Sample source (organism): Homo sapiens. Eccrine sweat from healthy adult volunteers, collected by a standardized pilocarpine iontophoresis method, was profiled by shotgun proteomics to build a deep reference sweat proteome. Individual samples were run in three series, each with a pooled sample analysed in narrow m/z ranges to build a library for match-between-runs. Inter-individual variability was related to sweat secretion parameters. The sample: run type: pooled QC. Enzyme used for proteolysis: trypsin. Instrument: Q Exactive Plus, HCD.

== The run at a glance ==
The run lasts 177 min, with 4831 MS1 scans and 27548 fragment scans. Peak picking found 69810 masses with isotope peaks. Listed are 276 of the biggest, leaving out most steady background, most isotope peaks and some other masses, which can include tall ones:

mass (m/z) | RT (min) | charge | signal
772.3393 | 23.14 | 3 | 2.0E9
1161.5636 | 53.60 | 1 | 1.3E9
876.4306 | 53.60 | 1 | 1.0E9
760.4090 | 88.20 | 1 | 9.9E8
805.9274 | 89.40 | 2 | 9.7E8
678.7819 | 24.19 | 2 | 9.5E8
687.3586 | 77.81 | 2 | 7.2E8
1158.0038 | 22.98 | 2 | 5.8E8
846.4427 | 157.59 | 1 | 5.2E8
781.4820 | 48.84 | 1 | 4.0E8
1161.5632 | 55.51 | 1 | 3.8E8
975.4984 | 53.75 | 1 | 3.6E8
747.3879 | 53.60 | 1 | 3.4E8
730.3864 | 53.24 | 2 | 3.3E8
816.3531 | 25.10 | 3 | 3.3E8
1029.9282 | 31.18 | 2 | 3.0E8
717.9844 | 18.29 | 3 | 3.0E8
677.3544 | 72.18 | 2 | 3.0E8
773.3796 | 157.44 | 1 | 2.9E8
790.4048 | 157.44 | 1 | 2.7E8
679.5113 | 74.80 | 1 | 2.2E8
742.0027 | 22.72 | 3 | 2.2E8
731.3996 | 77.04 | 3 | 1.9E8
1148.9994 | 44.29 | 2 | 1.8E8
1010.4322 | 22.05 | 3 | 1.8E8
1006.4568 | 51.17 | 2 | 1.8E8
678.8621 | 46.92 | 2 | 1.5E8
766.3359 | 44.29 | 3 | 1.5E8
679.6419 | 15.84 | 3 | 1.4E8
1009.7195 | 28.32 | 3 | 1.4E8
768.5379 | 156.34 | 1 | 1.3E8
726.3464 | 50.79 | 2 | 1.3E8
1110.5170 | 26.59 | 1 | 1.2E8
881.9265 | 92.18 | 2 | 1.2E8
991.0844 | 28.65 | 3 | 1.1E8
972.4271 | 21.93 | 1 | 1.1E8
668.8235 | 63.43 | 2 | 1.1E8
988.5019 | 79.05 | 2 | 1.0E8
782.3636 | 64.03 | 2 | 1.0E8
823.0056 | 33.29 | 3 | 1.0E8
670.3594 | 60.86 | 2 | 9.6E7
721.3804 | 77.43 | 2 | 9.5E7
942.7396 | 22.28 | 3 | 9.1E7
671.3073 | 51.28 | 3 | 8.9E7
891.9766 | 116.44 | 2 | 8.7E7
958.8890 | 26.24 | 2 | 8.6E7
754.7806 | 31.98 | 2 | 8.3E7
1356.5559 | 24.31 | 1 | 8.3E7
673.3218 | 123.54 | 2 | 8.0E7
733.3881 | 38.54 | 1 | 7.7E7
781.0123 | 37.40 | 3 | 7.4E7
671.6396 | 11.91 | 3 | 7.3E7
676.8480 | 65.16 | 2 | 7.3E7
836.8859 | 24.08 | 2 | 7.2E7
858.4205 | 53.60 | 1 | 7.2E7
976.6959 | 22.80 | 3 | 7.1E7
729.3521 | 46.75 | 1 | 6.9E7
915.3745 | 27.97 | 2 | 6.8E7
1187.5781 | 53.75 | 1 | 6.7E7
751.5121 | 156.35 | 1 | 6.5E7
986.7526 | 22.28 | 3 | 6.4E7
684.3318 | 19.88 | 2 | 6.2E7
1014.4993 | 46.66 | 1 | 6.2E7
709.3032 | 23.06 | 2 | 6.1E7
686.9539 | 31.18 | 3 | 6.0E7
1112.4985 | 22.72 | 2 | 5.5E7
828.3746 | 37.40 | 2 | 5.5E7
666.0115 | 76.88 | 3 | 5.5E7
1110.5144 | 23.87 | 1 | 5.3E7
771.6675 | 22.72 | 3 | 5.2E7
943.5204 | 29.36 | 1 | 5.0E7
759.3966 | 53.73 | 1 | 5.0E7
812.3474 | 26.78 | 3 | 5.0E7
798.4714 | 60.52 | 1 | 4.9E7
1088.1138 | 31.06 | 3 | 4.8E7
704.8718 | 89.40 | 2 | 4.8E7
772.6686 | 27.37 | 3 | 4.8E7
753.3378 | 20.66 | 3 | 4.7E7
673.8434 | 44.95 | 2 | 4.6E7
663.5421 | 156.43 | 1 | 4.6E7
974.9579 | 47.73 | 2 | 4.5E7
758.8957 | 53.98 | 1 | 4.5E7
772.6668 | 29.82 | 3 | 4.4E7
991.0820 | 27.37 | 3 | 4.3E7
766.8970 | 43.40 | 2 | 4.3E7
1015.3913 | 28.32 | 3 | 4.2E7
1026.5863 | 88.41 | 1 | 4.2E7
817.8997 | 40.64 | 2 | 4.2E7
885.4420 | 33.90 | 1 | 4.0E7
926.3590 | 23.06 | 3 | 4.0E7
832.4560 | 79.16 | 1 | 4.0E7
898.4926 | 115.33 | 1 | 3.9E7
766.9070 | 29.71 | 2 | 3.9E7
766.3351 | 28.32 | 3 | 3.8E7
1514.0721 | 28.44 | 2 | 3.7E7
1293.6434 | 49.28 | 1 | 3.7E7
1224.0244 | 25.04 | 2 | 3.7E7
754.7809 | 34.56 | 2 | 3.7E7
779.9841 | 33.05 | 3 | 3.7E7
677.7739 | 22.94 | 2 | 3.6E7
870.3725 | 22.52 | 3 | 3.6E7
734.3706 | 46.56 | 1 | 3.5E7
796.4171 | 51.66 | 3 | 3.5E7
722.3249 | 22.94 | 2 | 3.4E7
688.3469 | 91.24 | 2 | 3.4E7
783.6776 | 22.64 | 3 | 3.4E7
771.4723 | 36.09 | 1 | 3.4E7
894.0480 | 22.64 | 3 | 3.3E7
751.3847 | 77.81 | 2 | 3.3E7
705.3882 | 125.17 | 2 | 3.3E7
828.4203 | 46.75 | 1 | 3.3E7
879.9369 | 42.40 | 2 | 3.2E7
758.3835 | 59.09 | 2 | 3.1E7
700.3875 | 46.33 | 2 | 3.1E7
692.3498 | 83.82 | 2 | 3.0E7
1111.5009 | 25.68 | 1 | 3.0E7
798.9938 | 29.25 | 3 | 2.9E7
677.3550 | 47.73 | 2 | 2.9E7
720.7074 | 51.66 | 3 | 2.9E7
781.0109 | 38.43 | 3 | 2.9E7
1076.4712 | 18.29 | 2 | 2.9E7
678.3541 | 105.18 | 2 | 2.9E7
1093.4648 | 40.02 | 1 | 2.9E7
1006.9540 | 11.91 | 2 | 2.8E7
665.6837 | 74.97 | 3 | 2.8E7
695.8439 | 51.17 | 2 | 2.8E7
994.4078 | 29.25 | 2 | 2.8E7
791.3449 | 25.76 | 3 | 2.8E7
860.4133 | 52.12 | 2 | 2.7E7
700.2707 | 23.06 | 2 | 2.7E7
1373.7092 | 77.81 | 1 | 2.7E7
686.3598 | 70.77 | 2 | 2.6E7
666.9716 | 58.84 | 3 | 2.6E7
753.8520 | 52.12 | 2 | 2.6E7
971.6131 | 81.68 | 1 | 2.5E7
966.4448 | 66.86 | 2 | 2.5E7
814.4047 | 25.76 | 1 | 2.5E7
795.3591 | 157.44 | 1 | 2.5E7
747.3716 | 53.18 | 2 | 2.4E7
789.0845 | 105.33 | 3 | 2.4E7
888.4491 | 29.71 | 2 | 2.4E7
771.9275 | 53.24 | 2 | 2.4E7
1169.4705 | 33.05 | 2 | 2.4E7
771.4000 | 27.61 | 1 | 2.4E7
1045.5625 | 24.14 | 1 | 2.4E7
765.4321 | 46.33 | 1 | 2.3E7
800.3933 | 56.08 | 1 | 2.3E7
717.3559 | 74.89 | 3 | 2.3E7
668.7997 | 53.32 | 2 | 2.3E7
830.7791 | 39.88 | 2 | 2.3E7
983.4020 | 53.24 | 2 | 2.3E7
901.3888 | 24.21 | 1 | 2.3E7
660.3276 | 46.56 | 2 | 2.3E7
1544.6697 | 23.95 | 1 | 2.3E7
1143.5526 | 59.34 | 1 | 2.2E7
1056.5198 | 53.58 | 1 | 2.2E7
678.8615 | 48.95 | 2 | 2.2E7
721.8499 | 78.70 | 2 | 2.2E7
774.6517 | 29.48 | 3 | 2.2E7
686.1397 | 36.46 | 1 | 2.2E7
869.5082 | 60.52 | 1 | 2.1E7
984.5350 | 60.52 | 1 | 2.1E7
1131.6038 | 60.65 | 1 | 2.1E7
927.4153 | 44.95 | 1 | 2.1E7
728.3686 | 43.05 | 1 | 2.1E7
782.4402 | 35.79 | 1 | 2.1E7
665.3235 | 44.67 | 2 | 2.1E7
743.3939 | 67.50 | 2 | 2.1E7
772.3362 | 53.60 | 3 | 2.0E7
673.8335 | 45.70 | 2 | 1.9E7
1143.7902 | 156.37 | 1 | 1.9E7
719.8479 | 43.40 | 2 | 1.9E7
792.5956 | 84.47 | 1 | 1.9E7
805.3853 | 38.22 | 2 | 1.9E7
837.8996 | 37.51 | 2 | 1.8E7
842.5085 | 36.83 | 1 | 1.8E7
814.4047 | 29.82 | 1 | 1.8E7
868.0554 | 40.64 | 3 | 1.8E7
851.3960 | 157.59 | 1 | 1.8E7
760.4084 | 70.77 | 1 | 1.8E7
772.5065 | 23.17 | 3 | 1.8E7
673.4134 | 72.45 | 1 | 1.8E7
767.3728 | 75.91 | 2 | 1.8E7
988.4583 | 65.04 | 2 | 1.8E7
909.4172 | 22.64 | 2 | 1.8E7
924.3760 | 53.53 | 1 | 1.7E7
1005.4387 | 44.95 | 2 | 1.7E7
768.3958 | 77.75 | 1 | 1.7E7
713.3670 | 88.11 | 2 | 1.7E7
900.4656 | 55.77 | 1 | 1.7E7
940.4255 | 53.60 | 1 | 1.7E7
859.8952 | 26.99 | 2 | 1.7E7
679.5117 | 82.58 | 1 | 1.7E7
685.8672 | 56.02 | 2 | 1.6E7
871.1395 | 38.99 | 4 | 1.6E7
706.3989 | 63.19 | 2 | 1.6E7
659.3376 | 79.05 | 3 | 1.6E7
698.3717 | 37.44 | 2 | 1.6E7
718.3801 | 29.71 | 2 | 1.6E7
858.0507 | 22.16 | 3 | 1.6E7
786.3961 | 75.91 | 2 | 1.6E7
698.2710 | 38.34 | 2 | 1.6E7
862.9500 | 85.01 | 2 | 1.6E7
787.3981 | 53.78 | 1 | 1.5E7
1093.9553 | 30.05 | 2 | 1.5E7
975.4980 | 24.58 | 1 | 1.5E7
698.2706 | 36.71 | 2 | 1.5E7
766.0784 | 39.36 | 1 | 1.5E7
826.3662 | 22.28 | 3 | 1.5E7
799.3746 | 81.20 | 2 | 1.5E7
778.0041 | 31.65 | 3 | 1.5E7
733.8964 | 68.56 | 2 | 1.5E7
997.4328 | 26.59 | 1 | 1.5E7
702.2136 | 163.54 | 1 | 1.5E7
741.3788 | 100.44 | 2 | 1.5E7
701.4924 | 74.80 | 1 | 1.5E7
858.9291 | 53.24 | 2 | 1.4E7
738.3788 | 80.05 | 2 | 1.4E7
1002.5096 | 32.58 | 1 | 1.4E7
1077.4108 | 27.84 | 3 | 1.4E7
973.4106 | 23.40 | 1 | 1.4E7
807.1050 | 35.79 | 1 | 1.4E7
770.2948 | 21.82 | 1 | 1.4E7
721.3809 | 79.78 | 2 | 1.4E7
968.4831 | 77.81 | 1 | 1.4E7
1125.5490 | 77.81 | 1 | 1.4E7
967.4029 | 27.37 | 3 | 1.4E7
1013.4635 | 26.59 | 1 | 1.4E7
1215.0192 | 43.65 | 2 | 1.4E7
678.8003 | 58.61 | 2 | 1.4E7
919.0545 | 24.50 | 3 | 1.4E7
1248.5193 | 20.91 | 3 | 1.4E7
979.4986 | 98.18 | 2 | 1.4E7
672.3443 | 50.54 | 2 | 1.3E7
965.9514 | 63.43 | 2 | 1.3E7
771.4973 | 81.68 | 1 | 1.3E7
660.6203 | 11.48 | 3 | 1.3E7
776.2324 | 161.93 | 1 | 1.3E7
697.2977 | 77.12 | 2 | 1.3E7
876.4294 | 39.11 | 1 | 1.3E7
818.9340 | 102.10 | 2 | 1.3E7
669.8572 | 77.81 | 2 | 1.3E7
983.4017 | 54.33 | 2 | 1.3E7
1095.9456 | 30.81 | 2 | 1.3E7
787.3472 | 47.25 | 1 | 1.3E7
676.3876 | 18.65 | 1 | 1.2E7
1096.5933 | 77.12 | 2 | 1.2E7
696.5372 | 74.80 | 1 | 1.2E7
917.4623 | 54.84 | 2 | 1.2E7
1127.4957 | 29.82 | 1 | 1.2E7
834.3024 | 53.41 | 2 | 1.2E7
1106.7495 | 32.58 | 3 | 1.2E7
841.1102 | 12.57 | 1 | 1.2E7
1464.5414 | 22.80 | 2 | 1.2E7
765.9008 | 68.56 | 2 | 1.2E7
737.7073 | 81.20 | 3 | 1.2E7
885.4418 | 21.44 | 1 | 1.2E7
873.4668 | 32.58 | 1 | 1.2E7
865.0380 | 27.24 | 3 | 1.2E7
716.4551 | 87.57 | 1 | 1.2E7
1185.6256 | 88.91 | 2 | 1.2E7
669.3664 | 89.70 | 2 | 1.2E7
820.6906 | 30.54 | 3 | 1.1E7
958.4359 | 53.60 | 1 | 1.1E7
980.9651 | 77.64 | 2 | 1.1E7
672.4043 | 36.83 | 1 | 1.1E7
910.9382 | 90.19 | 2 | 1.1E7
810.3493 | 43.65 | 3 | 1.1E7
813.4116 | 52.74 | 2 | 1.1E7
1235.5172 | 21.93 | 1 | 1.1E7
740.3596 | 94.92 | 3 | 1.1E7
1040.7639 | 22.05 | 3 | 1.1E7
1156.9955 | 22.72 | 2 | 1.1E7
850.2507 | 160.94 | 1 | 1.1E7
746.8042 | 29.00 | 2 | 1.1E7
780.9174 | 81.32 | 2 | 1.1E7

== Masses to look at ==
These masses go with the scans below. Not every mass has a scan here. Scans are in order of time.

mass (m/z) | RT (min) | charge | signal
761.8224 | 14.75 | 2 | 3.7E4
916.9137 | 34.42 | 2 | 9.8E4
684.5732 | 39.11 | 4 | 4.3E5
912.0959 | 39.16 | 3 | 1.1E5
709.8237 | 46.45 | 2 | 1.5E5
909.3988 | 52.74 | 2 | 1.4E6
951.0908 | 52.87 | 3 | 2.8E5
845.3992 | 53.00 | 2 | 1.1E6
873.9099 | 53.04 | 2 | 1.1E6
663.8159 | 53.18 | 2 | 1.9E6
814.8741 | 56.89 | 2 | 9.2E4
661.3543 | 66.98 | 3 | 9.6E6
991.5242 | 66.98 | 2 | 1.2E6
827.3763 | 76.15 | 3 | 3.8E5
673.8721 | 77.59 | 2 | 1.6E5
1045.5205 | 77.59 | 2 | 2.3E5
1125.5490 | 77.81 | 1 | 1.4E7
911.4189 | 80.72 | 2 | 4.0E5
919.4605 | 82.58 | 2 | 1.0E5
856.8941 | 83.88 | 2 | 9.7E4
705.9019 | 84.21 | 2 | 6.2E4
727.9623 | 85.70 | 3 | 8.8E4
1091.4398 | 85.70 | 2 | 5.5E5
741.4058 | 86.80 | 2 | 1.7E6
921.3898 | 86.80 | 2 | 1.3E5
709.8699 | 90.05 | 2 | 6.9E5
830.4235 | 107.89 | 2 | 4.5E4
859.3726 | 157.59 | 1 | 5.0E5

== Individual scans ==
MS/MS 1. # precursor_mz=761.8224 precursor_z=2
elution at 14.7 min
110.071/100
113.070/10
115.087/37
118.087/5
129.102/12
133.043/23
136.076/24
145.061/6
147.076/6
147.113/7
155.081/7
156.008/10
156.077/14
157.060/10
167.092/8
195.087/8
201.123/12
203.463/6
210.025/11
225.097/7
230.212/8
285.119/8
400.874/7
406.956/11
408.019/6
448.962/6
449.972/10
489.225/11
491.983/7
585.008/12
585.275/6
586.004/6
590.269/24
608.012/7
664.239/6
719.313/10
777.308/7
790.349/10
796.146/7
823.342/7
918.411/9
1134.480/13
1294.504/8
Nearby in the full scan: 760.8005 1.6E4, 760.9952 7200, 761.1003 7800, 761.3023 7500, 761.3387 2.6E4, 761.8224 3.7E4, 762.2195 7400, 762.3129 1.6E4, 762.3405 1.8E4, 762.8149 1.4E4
Match: EVC[+57.0215]SEQAETGPC[+57.0215]R - probable, 90%
Assignments: y4 489.225, y5 590.269, y6 719.313, y7 790.349, y8 918.411, y10 1134.480, y11 1294.504, a2 201.123, immonium C(cam) 133.043

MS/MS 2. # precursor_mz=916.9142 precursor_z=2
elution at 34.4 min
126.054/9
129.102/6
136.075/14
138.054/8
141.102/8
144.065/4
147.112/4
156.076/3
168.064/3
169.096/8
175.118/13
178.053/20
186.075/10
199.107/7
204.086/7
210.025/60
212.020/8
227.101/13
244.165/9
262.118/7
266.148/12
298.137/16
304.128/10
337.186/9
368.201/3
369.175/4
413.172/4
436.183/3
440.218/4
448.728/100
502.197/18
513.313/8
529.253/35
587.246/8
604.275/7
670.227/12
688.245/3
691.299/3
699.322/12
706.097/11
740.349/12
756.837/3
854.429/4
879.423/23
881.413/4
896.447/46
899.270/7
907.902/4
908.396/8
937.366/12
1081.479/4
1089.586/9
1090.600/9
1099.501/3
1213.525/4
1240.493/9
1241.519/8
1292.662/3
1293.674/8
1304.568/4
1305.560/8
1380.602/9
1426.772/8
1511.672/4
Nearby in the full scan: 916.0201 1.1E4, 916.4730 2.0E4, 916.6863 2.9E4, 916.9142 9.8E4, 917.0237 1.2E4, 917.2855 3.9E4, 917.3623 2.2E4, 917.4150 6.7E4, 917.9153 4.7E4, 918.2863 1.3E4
Match: SSFNPAMSDPNRPPC[+57.0215]R - probable, 90%
Assignments: y1 175.118, y4 529.253, y7 896.447, y12++ 699.322, y13 1511.672, b4 436.183, b6 604.275, b9 937.366, b12 1304.568, y7-NH3 879.423, y9-NH3 1081.479, y12-NH3 1380.602, b3-H2O 304.128, b6-NH3 587.246, precursor-H2O++ 907.902, precursor-NH3++ 908.396, int. PNR 368.201, int. PAMSD 502.197

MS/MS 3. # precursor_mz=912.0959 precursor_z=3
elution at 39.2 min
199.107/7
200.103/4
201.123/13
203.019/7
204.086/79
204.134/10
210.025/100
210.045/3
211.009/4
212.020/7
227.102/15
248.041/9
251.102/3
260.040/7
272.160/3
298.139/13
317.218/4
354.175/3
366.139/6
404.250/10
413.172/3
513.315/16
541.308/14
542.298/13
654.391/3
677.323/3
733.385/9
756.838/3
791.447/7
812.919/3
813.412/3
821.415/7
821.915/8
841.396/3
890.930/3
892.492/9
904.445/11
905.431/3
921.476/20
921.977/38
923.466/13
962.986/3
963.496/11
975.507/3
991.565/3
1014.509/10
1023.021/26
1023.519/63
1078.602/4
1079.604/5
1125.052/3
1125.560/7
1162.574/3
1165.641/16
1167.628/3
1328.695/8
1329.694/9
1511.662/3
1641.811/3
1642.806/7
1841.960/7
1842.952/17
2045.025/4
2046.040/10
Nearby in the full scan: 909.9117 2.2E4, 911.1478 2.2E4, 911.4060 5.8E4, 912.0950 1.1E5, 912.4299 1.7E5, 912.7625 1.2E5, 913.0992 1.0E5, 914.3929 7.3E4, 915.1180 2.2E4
Match: TVAQN[+892.3172]YSSVTHLHSIGK - probable, 90%
Assignments: y2 204.134, y3 317.218, y4 404.250, y5 541.308, y6 654.391, y7 791.447, y8 892.492, y9 991.565, y10 1078.602, y12 1328.695, y15++ 821.415, b2 201.123, b3 272.160, b6 677.323, HexNAc oxonium 204.086, HexHexNAc oxonium 366.139, Y0++ 921.476, Y1++ 1023.021, Y0 1841.960, Y1 2045.025, y15++ isotope 821.915, Y0++ isotope 921.977, Y1++ isotope 1023.519, y12 isotope 1329.694

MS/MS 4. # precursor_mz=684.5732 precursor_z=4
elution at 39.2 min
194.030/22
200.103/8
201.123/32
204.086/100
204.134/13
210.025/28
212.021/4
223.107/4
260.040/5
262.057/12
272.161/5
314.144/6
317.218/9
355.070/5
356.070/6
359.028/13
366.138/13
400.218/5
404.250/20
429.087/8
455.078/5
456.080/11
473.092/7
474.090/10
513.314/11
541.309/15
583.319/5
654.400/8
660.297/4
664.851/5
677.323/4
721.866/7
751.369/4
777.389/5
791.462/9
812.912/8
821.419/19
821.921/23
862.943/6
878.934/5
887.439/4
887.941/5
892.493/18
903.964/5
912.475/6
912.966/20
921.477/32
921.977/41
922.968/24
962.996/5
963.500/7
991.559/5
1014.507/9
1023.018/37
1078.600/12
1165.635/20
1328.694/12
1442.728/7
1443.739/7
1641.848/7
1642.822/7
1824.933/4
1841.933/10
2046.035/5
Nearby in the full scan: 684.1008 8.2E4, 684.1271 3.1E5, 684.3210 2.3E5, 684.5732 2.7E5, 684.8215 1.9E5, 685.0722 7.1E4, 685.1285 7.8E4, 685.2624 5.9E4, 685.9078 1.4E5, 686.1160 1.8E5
Match: TVAQN[+892.3172]YSSVTHLHSIGK via the M+1 peak - probable, 90%
Assignments: y2 204.134, y3 317.218, y4 404.250, y5 541.309, y8 892.493, y9 991.559, y10 1078.600, y11 1165.635, y11++ 583.319, y12 1328.694, y12++ 664.851, y13 1442.728, y13++ 721.866, y15++ 821.419, b2 201.123, b3 272.161, b4 400.218, b6 677.323, y14-NH3++ 777.389, y15-NH3++ 812.912, b6-NH3 660.297, HexNAc oxonium 204.086, HexHexNAc oxonium 366.138, Y0++ 921.477, Y1++ 1023.018, Y0 1841.933, int. AQ 200.103, int. AQN 314.144, y15++ isotope 821.921, Y0++ isotope 921.977, y13 isotope 1443.739

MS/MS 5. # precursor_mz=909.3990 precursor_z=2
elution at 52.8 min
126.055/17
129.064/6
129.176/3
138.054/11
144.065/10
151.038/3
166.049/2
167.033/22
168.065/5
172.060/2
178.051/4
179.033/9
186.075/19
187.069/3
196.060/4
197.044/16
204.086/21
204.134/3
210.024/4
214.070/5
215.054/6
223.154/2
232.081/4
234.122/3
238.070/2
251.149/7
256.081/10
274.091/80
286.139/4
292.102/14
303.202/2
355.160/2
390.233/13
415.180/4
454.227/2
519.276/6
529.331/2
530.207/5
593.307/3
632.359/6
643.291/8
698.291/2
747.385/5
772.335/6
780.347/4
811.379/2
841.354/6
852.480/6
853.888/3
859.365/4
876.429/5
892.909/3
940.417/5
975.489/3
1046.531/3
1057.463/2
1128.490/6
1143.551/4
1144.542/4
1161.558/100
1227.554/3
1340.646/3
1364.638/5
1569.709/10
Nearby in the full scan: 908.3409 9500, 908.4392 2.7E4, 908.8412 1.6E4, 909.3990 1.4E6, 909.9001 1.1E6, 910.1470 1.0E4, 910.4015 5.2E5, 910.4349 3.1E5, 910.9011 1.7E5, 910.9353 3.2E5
Match: DAVEDLES[+656.2276]VGK - probable, 90%
Assignments: y2 204.134, y3 303.202, y4 390.233, y5 519.276, y6 632.359, y7 747.385, y8 876.429, y9 975.489, y10 1046.531, b2 187.069, b3 286.139, b4 415.180, b5 530.207, b6 643.291, b7 772.335, b8 859.365, b8-H2O 841.354, b9-H2O 940.417, HexNAc fragment oxonium 138.054, HexNAc fragment oxonium 144.065, HexNAc-2H2O oxonium 168.065, HexNAc-H2O oxonium 186.075, HexNAc oxonium 204.086, NeuAc-H2O oxonium 274.091, NeuAc oxonium 292.102, Y0 1161.558, Y1 1364.638

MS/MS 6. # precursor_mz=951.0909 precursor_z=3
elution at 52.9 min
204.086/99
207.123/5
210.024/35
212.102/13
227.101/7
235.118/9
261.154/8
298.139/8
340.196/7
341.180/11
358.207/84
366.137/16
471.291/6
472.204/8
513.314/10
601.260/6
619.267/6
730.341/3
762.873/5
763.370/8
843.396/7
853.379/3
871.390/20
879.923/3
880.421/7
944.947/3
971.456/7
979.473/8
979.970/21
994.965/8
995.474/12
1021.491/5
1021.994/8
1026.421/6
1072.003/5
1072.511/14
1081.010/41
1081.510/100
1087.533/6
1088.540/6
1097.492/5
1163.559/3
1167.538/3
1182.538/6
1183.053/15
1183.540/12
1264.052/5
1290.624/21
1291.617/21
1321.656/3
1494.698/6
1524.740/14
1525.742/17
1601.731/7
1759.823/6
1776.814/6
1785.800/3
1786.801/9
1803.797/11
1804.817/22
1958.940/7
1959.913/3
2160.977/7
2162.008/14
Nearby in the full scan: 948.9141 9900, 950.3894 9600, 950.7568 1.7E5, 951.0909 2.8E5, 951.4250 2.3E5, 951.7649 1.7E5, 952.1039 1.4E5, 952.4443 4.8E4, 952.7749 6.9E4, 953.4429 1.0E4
Match: TATESFPHPGFN[+892.3172]NSLPNK via the M+1 peak - probable, 90%
Assignments: y2 261.154, y3 358.207, y4 471.291, y12 1321.656, b8 871.390, y3-H2O 340.196, y3-NH3 341.180, b5-H2O 472.204, b6-H2O 619.267, b8-H2O 853.379, a8 843.396, HexNAc oxonium 204.086, HexHexNAc oxonium 366.137, Y0++ 979.473, Y1++ 1081.010, Y2++ 1182.538, Y0++ isotope 979.970, Y1++ isotope 1081.510

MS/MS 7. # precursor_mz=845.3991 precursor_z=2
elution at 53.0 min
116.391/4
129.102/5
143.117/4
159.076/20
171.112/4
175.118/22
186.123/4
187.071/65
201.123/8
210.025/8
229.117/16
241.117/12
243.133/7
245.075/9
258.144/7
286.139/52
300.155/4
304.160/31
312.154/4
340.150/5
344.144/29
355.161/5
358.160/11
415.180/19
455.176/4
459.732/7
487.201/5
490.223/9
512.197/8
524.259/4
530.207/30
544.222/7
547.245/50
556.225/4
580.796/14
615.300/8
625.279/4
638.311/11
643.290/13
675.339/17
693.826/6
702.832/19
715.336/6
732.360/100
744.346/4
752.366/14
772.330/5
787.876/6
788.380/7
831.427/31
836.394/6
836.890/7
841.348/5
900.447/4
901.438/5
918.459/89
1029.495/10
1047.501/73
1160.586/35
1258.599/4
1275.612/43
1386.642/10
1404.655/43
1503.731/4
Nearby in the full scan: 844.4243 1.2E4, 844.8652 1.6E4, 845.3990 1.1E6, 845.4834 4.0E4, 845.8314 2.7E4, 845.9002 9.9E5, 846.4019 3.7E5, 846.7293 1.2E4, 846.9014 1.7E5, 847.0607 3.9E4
Match: DAVEDLESVGKGGEER - secure, 99%
Assignments: y1 175.118, y2 304.160, y4 490.223, y5 547.245, y6 675.339, y7 732.360, y8 831.427, y9 918.459, y9++ 459.732, y10 1047.501, y10++ 524.259, y11 1160.586, y11++ 580.796, y12 1275.612, y12++ 638.311, y13 1404.655, y13++ 702.832, y14 1503.731, y14++ 752.366, y15++ 787.876, b2 187.071, b3 286.139, b4 415.180, b5 530.207, b6 643.290, b7 772.330, b14 1386.642, b14++ 693.826, y7-NH3 715.336, y9-H2O 900.447, y9-NH3 901.438, y10-H2O 1029.495, b5-H2O 512.197, b6-H2O 625.279, b8-H2O 841.348, a2 159.076, a3 258.144, a6 615.300, precursor-H2O++ 836.394, precursor-NH3++ 836.890, int. AV-CO 143.117, int. AV 171.112, int. GK 186.123, int. VE-CO 201.123, int. VE 229.117, int. LE 243.133, int. ED 245.075, int. AVE 300.155, int. EDL-H2O 340.150, int. VED 344.144, int. EDL 358.160, int. EDLE 487.201, y15++ isotope 788.380

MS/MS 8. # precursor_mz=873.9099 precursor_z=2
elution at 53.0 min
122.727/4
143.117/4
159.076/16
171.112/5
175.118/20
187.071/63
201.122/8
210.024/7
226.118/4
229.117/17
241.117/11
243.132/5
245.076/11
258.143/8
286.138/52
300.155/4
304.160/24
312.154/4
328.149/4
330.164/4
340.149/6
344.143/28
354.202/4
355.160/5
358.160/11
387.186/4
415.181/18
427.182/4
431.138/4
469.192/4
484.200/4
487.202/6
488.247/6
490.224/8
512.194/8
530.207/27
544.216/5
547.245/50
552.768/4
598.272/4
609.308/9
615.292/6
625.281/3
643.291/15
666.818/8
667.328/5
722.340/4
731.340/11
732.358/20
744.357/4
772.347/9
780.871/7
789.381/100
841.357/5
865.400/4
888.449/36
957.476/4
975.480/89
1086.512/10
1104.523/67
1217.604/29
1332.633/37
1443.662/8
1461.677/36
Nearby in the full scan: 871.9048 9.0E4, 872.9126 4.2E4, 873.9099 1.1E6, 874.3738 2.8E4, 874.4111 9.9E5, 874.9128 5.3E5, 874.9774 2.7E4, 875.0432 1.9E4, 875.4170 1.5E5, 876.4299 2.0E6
Against scan 7, this peptide measures about 57.02 Da heavier. The peaks in common include scan 7's b3, b4, b5, b6, y1, y2, y4 and y5. Shifted by that mass: that scan's b14 to 1443.662, y6 to 732.358, y7 to 789.381, y8 to 888.449, y9 to 975.480.
Match: DAVEDLESVGK[+57.0215]GGEER - favoured, 75%
Assignments: y1 175.118, y2 304.160, y4 490.224, y5 547.245, y6 732.358, y7 789.381, y8 888.449, y9 975.480, y9++ 488.247, y10 1104.523, y10++ 552.768, y11 1217.604, y11++ 609.308, y12 1332.633, y12++ 666.818, y13 1461.677, y13++ 731.340, y14++ 780.871, b2 187.071, b3 286.138, b4 415.181, b5 530.207, b6 643.291, b14 1443.662, y9-H2O 957.476, y10-H2O 1086.512, b5-H2O 512.194, b6-H2O 625.281, b8-H2O 841.357, a2 159.076, a3 258.143, a4 387.186, a6 615.292, precursor-NH3++ 865.400, int. AV-CO 143.117, int. AV 171.112, int. VE-CO 201.122, int. VE 229.117, int. LE 243.132, int. ED 245.076, int. AVE 300.155, int. LES-H2O 312.154, int. LES 330.164, int. EDL-H2O 340.149, int. VED 344.143, int. EDL 358.160, int. EDLE 487.202

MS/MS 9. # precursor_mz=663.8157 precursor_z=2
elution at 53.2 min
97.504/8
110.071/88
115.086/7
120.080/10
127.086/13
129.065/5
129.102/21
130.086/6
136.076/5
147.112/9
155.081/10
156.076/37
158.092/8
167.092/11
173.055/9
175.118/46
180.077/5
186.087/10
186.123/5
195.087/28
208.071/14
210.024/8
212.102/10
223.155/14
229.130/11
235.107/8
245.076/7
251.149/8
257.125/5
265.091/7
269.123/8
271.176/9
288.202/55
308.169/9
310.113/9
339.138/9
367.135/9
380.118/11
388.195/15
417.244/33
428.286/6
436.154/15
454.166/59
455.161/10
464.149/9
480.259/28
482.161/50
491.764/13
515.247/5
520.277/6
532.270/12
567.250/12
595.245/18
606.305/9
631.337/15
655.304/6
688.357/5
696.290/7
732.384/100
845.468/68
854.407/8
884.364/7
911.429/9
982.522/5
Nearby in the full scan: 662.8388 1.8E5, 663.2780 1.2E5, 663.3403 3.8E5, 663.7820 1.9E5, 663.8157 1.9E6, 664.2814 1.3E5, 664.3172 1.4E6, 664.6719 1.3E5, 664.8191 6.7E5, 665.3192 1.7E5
Match: DGDGHITVDELR - secure, 99%
Assignments: y1 175.118, y2 288.202, y3 417.244, y4 532.270, y5 631.337, y6 732.384, y7 845.468, y8 982.522, y8++ 491.764, y9++ 520.277, y11++ 606.305, b2 173.055, b5 482.161, b6 595.245, b7 696.290, y1-NH3 158.092, y2-NH3 271.176, y4-NH3 515.247, b5-H2O 464.149, a5 454.166, a6 567.250, precursor-NH3++ 655.304, int. GH-CO 167.092, int. GH 195.087, int. HI-CO 223.155, int. DE 245.076, int. HI 251.149, int. GHI 308.169, int. DGH 310.113, int. GDGH 367.135, immonium H 110.071

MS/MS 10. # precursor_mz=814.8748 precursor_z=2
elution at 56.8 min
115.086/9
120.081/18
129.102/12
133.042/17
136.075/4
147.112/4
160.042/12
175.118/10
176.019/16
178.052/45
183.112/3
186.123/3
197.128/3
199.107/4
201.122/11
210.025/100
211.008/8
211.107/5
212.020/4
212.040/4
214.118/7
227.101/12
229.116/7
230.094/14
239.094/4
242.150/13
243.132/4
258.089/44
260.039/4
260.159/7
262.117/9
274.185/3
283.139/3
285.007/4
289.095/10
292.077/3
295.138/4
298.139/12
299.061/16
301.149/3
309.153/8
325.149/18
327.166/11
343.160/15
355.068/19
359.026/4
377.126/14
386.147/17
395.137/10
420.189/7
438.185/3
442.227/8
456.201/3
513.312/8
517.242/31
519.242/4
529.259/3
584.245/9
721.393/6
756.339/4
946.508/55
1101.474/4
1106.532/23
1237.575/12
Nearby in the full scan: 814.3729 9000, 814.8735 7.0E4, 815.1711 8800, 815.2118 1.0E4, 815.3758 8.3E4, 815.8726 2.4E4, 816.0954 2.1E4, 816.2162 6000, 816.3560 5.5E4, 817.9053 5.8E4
Match: EVNVSPC[+57.0215]PTQPC[+57.0215]QL - probable, 90%
Assignments: y2 260.159, y3 420.189, y4 517.242, b2 229.116, b3 343.160, b4 442.227, b5 529.259, y2-H2O 242.150, y2-NH3 243.132, b2-H2O 211.107, b3-H2O 325.149, a2 201.122, immonium C(cam) 133.042

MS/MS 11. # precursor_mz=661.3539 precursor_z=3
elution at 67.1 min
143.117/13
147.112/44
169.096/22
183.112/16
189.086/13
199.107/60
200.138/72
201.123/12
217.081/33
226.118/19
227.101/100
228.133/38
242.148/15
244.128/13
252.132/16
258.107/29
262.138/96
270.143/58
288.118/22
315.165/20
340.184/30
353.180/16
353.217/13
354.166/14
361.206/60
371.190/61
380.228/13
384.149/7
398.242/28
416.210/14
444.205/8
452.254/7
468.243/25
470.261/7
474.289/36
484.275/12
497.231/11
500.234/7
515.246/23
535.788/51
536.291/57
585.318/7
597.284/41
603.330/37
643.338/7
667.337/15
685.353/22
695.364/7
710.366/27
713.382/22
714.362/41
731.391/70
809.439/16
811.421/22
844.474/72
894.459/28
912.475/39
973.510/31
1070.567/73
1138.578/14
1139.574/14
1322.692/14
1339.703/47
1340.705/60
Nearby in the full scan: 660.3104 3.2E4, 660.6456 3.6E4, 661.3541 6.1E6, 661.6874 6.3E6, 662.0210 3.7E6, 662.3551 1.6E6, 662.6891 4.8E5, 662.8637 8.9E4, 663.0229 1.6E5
Match: GGLSEAKPATPEIQEIVDK - secure, 99%
Assignments: y1 147.112, y2 262.138, y3 361.206, y4 474.289, y5 603.330, y6 731.391, y7 844.474, y8 973.510, y9 1070.567, y9++ 535.788, y12 1339.703, b3 228.133, b4 315.165, b5 444.205, b6 515.246, b7 643.338, b9 811.421, b10 912.475, b12 1138.578, y2-H2O 244.128, y5-H2O 585.318, y6-H2O 713.382, y6-NH3 714.362, b6-H2O 497.231, b10-H2O 894.459, a3 200.138, a5 416.210, int. PA 169.096, int. LS-H2O 183.112, int. SE-CO 189.086, int. TP 199.107, int. LS 201.123, int. SE 217.081, int. PE 227.101, int. IQ 242.148, int. PAT-H2O 252.132, int. QE 258.107, int. PAT 270.143, int. SEA 288.118, int. PEI 340.184, int. EIQ-H2O 353.180, int. EIQ 371.190, int. PEIQ 468.243, int. QEIV 470.261, int. IQEI 484.275, int. EIQE 500.234, int. PEIQE 597.284, int. PEIQEI 710.366, y9++ isotope 536.291, b12 isotope 1139.574, y12 isotope 1340.705

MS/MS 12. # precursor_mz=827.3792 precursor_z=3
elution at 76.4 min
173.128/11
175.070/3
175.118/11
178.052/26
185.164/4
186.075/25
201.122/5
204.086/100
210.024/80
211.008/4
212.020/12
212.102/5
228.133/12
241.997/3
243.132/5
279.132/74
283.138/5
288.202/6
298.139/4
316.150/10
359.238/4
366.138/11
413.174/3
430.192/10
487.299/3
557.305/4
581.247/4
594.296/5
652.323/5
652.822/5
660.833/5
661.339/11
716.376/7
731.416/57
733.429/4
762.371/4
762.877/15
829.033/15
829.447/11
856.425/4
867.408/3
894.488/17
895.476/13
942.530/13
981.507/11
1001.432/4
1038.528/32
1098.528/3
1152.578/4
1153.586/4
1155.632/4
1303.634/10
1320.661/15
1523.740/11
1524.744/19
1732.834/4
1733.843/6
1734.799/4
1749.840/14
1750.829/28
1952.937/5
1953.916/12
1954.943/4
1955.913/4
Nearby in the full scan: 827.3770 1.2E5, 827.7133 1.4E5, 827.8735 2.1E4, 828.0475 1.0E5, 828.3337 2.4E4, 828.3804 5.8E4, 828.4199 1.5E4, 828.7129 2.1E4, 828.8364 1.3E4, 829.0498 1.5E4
Match: SDLNPAN[+730.2644]GSYPFQALR - probable, 90%
Assignments: y1 175.118, y2 288.202, y3 359.238, y4 487.299, y6 731.416, y7 894.488, y8 981.507, y9 1038.528, y10 1152.578, y12 1320.661, y12++ 660.833, b3 316.150, b4 430.192, y12-NH3 1303.634, y12-NH3++ 652.323, b3-H2O 298.139, b6-NH3 581.247, b10-H2O 1001.432, a2 175.070, HexNAc-H2O oxonium 186.075, HexNAc oxonium 204.086, HexHexNAc oxonium 366.138, Y0 1749.840, Y1 1952.937, int. NP 212.102, int. LN 228.133, int. NPA 283.138, int. PFQAL 557.305, y12-NH3++ isotope 652.822, y10 isotope 1153.586, Y0 isotope 1750.829

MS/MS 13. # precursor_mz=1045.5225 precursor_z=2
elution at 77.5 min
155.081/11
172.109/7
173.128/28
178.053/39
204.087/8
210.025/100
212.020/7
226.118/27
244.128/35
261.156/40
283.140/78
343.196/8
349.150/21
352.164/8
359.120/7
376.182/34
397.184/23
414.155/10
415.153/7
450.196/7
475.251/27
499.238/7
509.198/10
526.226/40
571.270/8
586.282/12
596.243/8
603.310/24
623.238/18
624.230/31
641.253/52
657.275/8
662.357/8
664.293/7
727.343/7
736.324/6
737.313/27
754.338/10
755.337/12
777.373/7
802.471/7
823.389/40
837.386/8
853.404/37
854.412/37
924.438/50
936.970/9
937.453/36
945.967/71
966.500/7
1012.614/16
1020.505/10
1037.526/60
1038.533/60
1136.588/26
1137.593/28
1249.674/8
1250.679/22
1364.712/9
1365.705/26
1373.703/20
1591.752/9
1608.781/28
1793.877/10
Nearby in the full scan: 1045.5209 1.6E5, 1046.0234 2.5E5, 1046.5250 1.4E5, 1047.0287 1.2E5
Match: SLPGQNEDLVLTGYQVDKN - secure, 99%
Assignments: y2 261.156, y3 376.182, y4 475.251, y5 603.310, y7 823.389, y8 924.438, y9 1037.526, y10 1136.588, y11 1249.674, y12 1364.712, y2-NH3 244.128, y5-NH3 586.282, y9-NH3 1020.505, a2 173.128, int. PGQ 283.140, int. VDK 343.196, int. GYQ 349.150, int. NED 359.120, int. PGQN 397.184, int. TGYQ 450.196, int. PGQNE 526.226, int. PGQNED 641.253, y9 isotope 1038.533, y10 isotope 1137.593

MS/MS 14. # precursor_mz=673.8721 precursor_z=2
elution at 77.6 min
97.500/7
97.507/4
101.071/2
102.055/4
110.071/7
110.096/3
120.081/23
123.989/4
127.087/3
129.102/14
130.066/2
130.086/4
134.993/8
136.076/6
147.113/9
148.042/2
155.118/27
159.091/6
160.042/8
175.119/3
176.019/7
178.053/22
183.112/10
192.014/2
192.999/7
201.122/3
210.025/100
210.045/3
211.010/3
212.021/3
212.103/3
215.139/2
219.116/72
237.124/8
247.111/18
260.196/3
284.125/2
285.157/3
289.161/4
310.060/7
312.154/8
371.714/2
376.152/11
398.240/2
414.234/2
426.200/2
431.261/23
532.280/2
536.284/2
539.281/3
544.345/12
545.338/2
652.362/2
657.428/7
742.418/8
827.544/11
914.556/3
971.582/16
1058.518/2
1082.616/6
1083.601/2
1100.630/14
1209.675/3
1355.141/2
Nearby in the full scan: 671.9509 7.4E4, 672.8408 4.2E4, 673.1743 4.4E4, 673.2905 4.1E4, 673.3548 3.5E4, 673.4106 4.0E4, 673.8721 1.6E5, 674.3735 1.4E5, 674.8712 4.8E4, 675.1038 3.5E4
Match: M[+15.9949]VEGSGLLLGNLK - secure, 99%
Assignments: y1 147.113, y2 260.196, y4 431.261, y5 544.345, y6 657.428, y10 971.582, y11 1100.630, b2 247.111, b3 376.152, y1-H2O 129.102, y1-NH3 130.086, y4-NH3 414.234, y11-H2O 1082.616, y11-NH3 1083.601, b2-CH4SO 183.112, b3-CH4SO 312.154, a2 219.116, int. LGN 285.157, int. LLGN 398.240, immonium E 102.055

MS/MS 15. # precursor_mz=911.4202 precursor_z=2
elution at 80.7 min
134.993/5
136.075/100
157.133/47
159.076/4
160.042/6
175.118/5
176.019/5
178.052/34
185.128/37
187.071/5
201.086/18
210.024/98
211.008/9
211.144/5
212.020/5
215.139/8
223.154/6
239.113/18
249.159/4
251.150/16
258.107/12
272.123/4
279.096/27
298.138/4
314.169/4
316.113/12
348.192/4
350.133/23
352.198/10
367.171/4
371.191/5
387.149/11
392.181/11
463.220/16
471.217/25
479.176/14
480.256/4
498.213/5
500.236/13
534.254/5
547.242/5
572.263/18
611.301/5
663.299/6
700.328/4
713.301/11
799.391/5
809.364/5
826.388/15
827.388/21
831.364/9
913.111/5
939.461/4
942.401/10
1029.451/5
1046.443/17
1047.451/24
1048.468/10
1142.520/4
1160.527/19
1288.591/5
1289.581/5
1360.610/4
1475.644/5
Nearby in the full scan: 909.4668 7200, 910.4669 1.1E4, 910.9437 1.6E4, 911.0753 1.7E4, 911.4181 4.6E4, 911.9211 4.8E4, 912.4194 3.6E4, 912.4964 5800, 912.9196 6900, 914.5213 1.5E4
Match: ALYDAELSQMQTHISD - secure, 99%
Assignments: y4 471.217, y5 572.263, y6 700.328, y7 831.364, y9 1046.443, y11 1288.591, b2 185.128, b3 348.192, b4 463.220, b5 534.254, b6 663.299, y8-NH3 942.401, y10-NH3 1142.520, a2 157.133, int. AEL 314.169, int. DAE 316.113, int. YDA 350.133, int. THI 352.198, int. QTH 367.171, int. LYD 392.181, int. YDAE 479.176, int. QTHI 480.256, int. MQTH 498.213, immonium Y 136.075

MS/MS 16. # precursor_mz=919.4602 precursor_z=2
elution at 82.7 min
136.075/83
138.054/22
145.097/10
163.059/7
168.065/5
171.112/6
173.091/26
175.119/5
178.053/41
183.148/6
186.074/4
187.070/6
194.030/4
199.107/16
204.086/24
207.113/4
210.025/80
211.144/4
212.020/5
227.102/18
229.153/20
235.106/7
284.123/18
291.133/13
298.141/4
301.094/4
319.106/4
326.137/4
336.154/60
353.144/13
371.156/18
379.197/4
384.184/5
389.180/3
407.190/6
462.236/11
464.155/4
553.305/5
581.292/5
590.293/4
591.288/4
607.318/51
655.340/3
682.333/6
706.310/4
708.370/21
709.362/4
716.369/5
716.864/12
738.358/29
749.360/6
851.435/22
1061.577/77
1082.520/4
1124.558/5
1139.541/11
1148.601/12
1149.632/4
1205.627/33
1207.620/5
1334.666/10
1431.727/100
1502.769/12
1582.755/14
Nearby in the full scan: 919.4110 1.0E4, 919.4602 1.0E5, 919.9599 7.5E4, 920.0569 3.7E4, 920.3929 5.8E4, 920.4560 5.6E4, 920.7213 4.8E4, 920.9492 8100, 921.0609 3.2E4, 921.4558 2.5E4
Match: TAYAPEGSPILMPAYTR - secure, 99%
Assignments: y1 175.119, y5 607.318, y6 738.358, y7 851.435, y9 1061.577, y10 1148.601, y11 1205.627, y12 1334.666, y13 1431.727, y13++ 716.369, y14 1502.769, b2 173.091, b3 336.154, b4 407.190, y5-NH3 590.293, b4-H2O 389.180, a2 145.097, a4 379.197, int. PI-CO 183.148, int. EG 187.070, int. PE-CO 199.107, int. AY-CO 207.113, int. PI 211.144, int. PE 227.102, int. AY 235.106, int. PEG 284.123, int. APE 298.141, int. PEGS 371.156, int. PEGSPI 581.292, immonium Y 136.075

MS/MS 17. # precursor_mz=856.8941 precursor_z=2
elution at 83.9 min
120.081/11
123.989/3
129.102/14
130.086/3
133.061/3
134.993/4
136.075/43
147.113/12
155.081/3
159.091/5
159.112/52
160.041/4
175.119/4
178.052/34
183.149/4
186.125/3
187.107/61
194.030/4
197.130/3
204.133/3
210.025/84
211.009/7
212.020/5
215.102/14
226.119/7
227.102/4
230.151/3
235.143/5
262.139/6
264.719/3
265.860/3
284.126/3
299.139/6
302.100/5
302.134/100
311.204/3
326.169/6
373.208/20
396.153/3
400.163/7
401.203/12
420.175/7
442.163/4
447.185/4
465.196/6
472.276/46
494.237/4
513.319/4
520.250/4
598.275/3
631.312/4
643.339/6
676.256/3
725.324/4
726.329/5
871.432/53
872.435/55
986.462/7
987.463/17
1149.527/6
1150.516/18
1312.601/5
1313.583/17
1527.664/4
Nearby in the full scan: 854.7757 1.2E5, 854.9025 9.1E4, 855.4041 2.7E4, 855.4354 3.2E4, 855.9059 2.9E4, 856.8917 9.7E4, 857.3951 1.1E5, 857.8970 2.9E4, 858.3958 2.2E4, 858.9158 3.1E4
Match: SVDVYYDPMGNPLDK - secure, 99%
Assignments: y1 147.113, y2 262.139, y4 472.276, y6 643.339, y8 871.432, y9 986.462, y10 1149.527, b2 187.107, b3 302.134, b4 401.203, y1-H2O 129.102, y1-NH3 130.086, b3-H2O 284.126, a2 159.112, a4 373.208, int. VD 215.102, int. PLD 326.169, int. PMGN 400.163, int. YYD 442.163, immonium Y 136.075, y8 isotope 872.435

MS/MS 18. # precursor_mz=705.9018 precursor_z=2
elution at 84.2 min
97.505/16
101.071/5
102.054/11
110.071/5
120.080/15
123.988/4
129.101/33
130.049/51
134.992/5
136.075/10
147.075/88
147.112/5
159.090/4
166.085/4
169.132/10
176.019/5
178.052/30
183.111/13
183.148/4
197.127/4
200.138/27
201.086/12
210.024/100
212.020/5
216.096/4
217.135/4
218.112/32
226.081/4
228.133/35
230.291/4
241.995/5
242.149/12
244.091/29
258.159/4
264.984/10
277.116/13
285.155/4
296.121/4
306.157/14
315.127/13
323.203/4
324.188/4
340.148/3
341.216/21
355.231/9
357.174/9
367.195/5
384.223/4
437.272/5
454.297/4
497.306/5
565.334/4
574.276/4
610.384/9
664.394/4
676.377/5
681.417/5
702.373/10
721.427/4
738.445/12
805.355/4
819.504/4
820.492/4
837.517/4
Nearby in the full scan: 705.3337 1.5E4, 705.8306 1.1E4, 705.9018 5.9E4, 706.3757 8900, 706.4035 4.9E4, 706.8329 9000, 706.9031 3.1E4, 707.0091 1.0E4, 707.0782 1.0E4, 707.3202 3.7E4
Match: QVILQVGVINEAQ - secure, 99%
Assignments: y1 147.075, y2 218.112, y5 574.276, b2 228.133, b3 341.216, b4 454.297, b6 681.417, b7 738.445, b8 837.517, y1-NH3 130.049, y2-NH3 201.086, b3-H2O 323.203, b3-NH3 324.188, b4-NH3 437.272, b5-NH3 565.334, b6-NH3 664.394, b7-NH3 721.427, b8-H2O 819.504, b8-NH3 820.492, a1 101.071, a2 200.138, int. NE-CO 216.096, int. NE-H2O 226.081, int. LQ 242.149, int. NE 244.091, int. QVG 285.155, int. NEA 315.127, int. ILQ 355.231, int. INE 357.174, int. QVGV 384.223, immonium E 102.054

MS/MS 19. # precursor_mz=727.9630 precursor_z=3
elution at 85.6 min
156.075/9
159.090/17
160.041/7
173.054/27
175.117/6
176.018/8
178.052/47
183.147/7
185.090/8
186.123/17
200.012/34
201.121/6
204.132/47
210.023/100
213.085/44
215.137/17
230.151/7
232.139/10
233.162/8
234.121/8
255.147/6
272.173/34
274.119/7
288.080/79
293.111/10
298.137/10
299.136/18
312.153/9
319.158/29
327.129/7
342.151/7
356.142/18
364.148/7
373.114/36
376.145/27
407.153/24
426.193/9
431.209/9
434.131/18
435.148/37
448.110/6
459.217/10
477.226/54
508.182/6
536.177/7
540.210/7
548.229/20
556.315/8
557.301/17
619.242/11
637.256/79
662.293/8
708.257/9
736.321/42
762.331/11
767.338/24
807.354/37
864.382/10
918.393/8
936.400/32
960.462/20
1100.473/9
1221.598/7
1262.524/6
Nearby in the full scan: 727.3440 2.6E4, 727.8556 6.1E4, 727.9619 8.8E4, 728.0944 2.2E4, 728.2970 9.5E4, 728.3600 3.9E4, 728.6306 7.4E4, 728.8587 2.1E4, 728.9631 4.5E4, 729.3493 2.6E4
Match: DGDFIC[+57.0215]PDYYEAVC[+57.0215]GTDGK - secure, 99%
Assignments: y2 204.132, y3 319.158, y5 477.226, y6 637.256, y7 736.321, y8 807.354, y9 936.400, y11 1262.524, b2 173.054, b3 288.080, b4 435.148, b5 548.229, b6 708.257, y2-H2O 186.123, y5-H2O 459.217, y6-H2O 619.242, y9-H2O 918.393, a4 407.153, int. PD-CO 185.090, int. PD 213.085, int. IC[+57.0215] 274.119, int. YE 293.111, int. YY-CO 299.136, int. YY 327.129, int. YEA 364.148, int. C[+57.0215]PD 373.114, int. PDY 376.145, int. C[+57.0215]GTD 434.131, int. C[+57.0215]PDY 536.177

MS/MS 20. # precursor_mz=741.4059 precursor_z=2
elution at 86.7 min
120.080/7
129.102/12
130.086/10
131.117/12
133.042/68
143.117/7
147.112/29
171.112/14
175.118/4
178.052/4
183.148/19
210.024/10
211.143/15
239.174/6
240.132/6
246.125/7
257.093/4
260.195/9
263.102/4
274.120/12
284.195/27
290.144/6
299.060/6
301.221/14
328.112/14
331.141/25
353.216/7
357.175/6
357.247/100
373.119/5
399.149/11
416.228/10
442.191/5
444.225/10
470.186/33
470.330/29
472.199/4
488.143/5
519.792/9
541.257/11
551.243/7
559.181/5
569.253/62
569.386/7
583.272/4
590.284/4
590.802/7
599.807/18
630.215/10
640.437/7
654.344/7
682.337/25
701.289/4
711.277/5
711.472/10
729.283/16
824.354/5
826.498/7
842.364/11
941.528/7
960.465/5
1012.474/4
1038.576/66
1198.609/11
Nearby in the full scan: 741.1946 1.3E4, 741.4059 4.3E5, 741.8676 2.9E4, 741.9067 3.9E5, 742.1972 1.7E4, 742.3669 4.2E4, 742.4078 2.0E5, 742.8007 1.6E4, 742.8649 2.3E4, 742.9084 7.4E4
Match: LGIC[+57.0215]PDDAAVIPIK - secure, 99%
Assignments: y1 147.112, y2 260.195, y3 357.247, y4 470.330, y6 640.437, y7 711.472, y8 826.498, y9 941.528, y10 1038.576, y10++ 519.792, y11 1198.609, y11++ 599.807, b2 171.112, b3 284.195, b4 444.225, b8 842.364, b10 1012.474, y1-H2O 129.102, y1-NH3 130.086, y11-H2O++ 590.802, b8-H2O 824.354, a2 143.117, a4 416.228, int. IP-CO 183.148, int. IP 211.143, int. IC[+57.0215]-CO 246.125, int. IC[+57.0215] 274.120, int. PDD 328.112, int. GIC[+57.0215] 331.141, int. DAAV 357.175, int. PDDA 399.149, int. PDDAA 470.186, int. C[+57.0215]PDD 488.143, int. PDDAAV 569.253, immonium C(cam) 133.042

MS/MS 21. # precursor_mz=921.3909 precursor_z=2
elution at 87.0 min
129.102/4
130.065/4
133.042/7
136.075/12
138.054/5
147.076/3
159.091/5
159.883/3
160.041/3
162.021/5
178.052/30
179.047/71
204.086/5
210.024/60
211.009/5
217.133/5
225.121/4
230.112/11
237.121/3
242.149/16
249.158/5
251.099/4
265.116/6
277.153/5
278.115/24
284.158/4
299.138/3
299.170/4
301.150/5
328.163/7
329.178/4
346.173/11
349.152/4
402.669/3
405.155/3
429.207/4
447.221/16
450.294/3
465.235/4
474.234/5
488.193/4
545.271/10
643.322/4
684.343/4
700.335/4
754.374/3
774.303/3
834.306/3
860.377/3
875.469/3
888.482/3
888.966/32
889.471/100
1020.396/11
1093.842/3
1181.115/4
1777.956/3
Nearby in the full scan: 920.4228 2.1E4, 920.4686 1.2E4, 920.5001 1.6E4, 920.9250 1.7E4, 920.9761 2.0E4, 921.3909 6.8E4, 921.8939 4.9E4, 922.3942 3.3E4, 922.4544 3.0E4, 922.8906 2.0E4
Match: LQSGAWGC[+57.0215]C[+57.0215]PFTQAVC[+57.0215] - secure, 99%
Assignments: y1 179.047, y2 278.115, y3 349.152, b2 242.149, b3 329.178, b6 643.322, b7 700.335, b8 860.377, b9 1020.396, b2-NH3 225.121, int. QAV 299.170, int. TQA 301.150, int. PFT-H2O 328.163, int. PFT 346.173, int. C[+57.0215]PF 405.155, int. PFTQ 474.234, int. PFTQA 545.271, immonium C(cam) 133.042, immonium W 159.091

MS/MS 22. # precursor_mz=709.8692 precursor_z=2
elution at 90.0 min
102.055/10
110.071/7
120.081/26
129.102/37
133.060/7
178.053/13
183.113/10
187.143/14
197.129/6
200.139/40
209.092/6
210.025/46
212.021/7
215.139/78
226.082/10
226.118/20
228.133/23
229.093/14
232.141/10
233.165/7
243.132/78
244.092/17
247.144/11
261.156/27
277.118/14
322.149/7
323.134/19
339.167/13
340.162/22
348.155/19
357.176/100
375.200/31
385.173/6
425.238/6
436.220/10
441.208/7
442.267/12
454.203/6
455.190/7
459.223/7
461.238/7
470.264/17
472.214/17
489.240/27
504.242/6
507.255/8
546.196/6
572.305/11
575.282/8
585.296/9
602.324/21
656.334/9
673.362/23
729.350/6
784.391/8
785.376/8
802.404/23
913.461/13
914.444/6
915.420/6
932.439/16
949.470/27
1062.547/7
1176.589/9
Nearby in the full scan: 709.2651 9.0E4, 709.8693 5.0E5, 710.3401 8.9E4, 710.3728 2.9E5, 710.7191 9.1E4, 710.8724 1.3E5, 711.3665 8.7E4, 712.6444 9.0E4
Match: LENLFEALNNKN - secure, 99%
Assignments: y1 133.060, y2 261.156, y3 375.200, y4 489.240, y5 602.324, y6 673.362, y7 802.404, y8 949.470, y9 1062.547, y10 1176.589, b2 243.132, b3 357.176, b4 470.264, y4-NH3 472.214, y5-NH3 585.296, y6-NH3 656.334, y7-H2O 784.391, y7-NH3 785.376, y8-NH3 932.439, b3-H2O 339.167, b6-NH3 729.350, b8-NH3 913.461, a2 215.139, a4 442.267, int. NL-CO 200.139, int. EN-H2O 226.082, int. NL 228.133, int. NN 229.093, int. EN 244.092, int. FE 277.118, int. FEA 348.155, int. LFEA 461.238, int. ENLF 504.242, immonium E 102.055, immonium F 120.081

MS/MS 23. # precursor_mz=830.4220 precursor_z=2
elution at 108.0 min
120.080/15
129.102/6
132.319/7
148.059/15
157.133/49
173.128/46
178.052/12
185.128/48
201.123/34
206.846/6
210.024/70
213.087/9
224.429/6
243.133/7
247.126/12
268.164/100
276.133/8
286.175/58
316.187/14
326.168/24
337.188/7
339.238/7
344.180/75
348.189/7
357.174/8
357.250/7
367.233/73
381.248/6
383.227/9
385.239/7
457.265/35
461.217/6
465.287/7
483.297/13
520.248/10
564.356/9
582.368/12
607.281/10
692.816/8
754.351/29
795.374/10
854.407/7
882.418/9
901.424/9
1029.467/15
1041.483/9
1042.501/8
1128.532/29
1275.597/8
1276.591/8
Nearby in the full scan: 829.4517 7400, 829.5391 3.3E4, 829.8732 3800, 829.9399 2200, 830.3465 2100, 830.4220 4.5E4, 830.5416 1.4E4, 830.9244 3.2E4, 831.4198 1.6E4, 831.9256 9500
Match: AITVFSPDGHLFQVE - secure, 99%
Assignments: y1 148.059, y2 247.126, y9 1041.483, y10 1128.532, y11 1275.597, b2 185.128, b3 286.175, b4 385.239, y3-H2O 357.174, b3-H2O 268.164, b4-H2O 367.233, a2 157.133, a4 357.250, int. TV-CO 173.128, int. TV 201.123, int. PD 213.087, int. FQ 276.133, int. TVF 348.189, int. PDGHL 520.248, immonium F 120.080, y11 isotope 1276.591

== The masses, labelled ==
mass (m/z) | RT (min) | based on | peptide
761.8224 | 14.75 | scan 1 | EVC[+57.0215]SEQAETGPC[+57.0215]R
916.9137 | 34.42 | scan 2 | SSFNPAMSDPNRPPC[+57.0215]R
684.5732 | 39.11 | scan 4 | TVAQN[+892.3172]YSSVTHLHSIGK via the M+1 peak
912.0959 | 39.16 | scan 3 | TVAQN[+892.3172]YSSVTHLHSIGK
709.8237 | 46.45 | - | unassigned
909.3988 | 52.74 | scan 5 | DAVEDLES[+656.2276]VGK
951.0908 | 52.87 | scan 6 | TATESFPHPGFN[+892.3172]NSLPNK via the M+1 peak
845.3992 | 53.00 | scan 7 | DAVEDLESVGKGGEER
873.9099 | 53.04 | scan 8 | DAVEDLESVGK[+57.0215]GGEER (uncertain)
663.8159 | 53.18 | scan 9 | DGDGHITVDELR
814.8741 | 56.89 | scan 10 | EVNVSPC[+57.0215]PTQPC[+57.0215]QL
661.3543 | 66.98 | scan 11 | GGLSEAKPATPEIQEIVDK
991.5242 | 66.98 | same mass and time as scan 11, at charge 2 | GGLSEAKPATPEIQEIVDK
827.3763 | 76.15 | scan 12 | SDLNPAN[+730.2644]GSYPFQALR
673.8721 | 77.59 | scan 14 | M[+15.9949]VEGSGLLLGNLK
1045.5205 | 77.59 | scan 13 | SLPGQNEDLVLTGYQVDKN
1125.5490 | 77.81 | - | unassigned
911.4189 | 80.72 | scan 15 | ALYDAELSQMQTHISD
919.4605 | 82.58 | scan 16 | TAYAPEGSPILMPAYTR
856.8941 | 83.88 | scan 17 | SVDVYYDPMGNPLDK
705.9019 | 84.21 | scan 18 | QVILQVGVINEAQ
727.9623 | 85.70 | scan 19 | DGDFIC[+57.0215]PDYYEAVC[+57.0215]GTDGK
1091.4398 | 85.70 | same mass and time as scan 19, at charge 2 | DGDFIC[+57.0215]PDYYEAVC[+57.0215]GTDGK
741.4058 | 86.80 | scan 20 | LGIC[+57.0215]PDDAAVIPIK
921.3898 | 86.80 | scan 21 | LQSGAWGC[+57.0215]C[+57.0215]PFTQAVC[+57.0215]
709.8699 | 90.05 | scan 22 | LENLFEALNNKN
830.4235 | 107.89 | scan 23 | AITVFSPDGHLFQVE
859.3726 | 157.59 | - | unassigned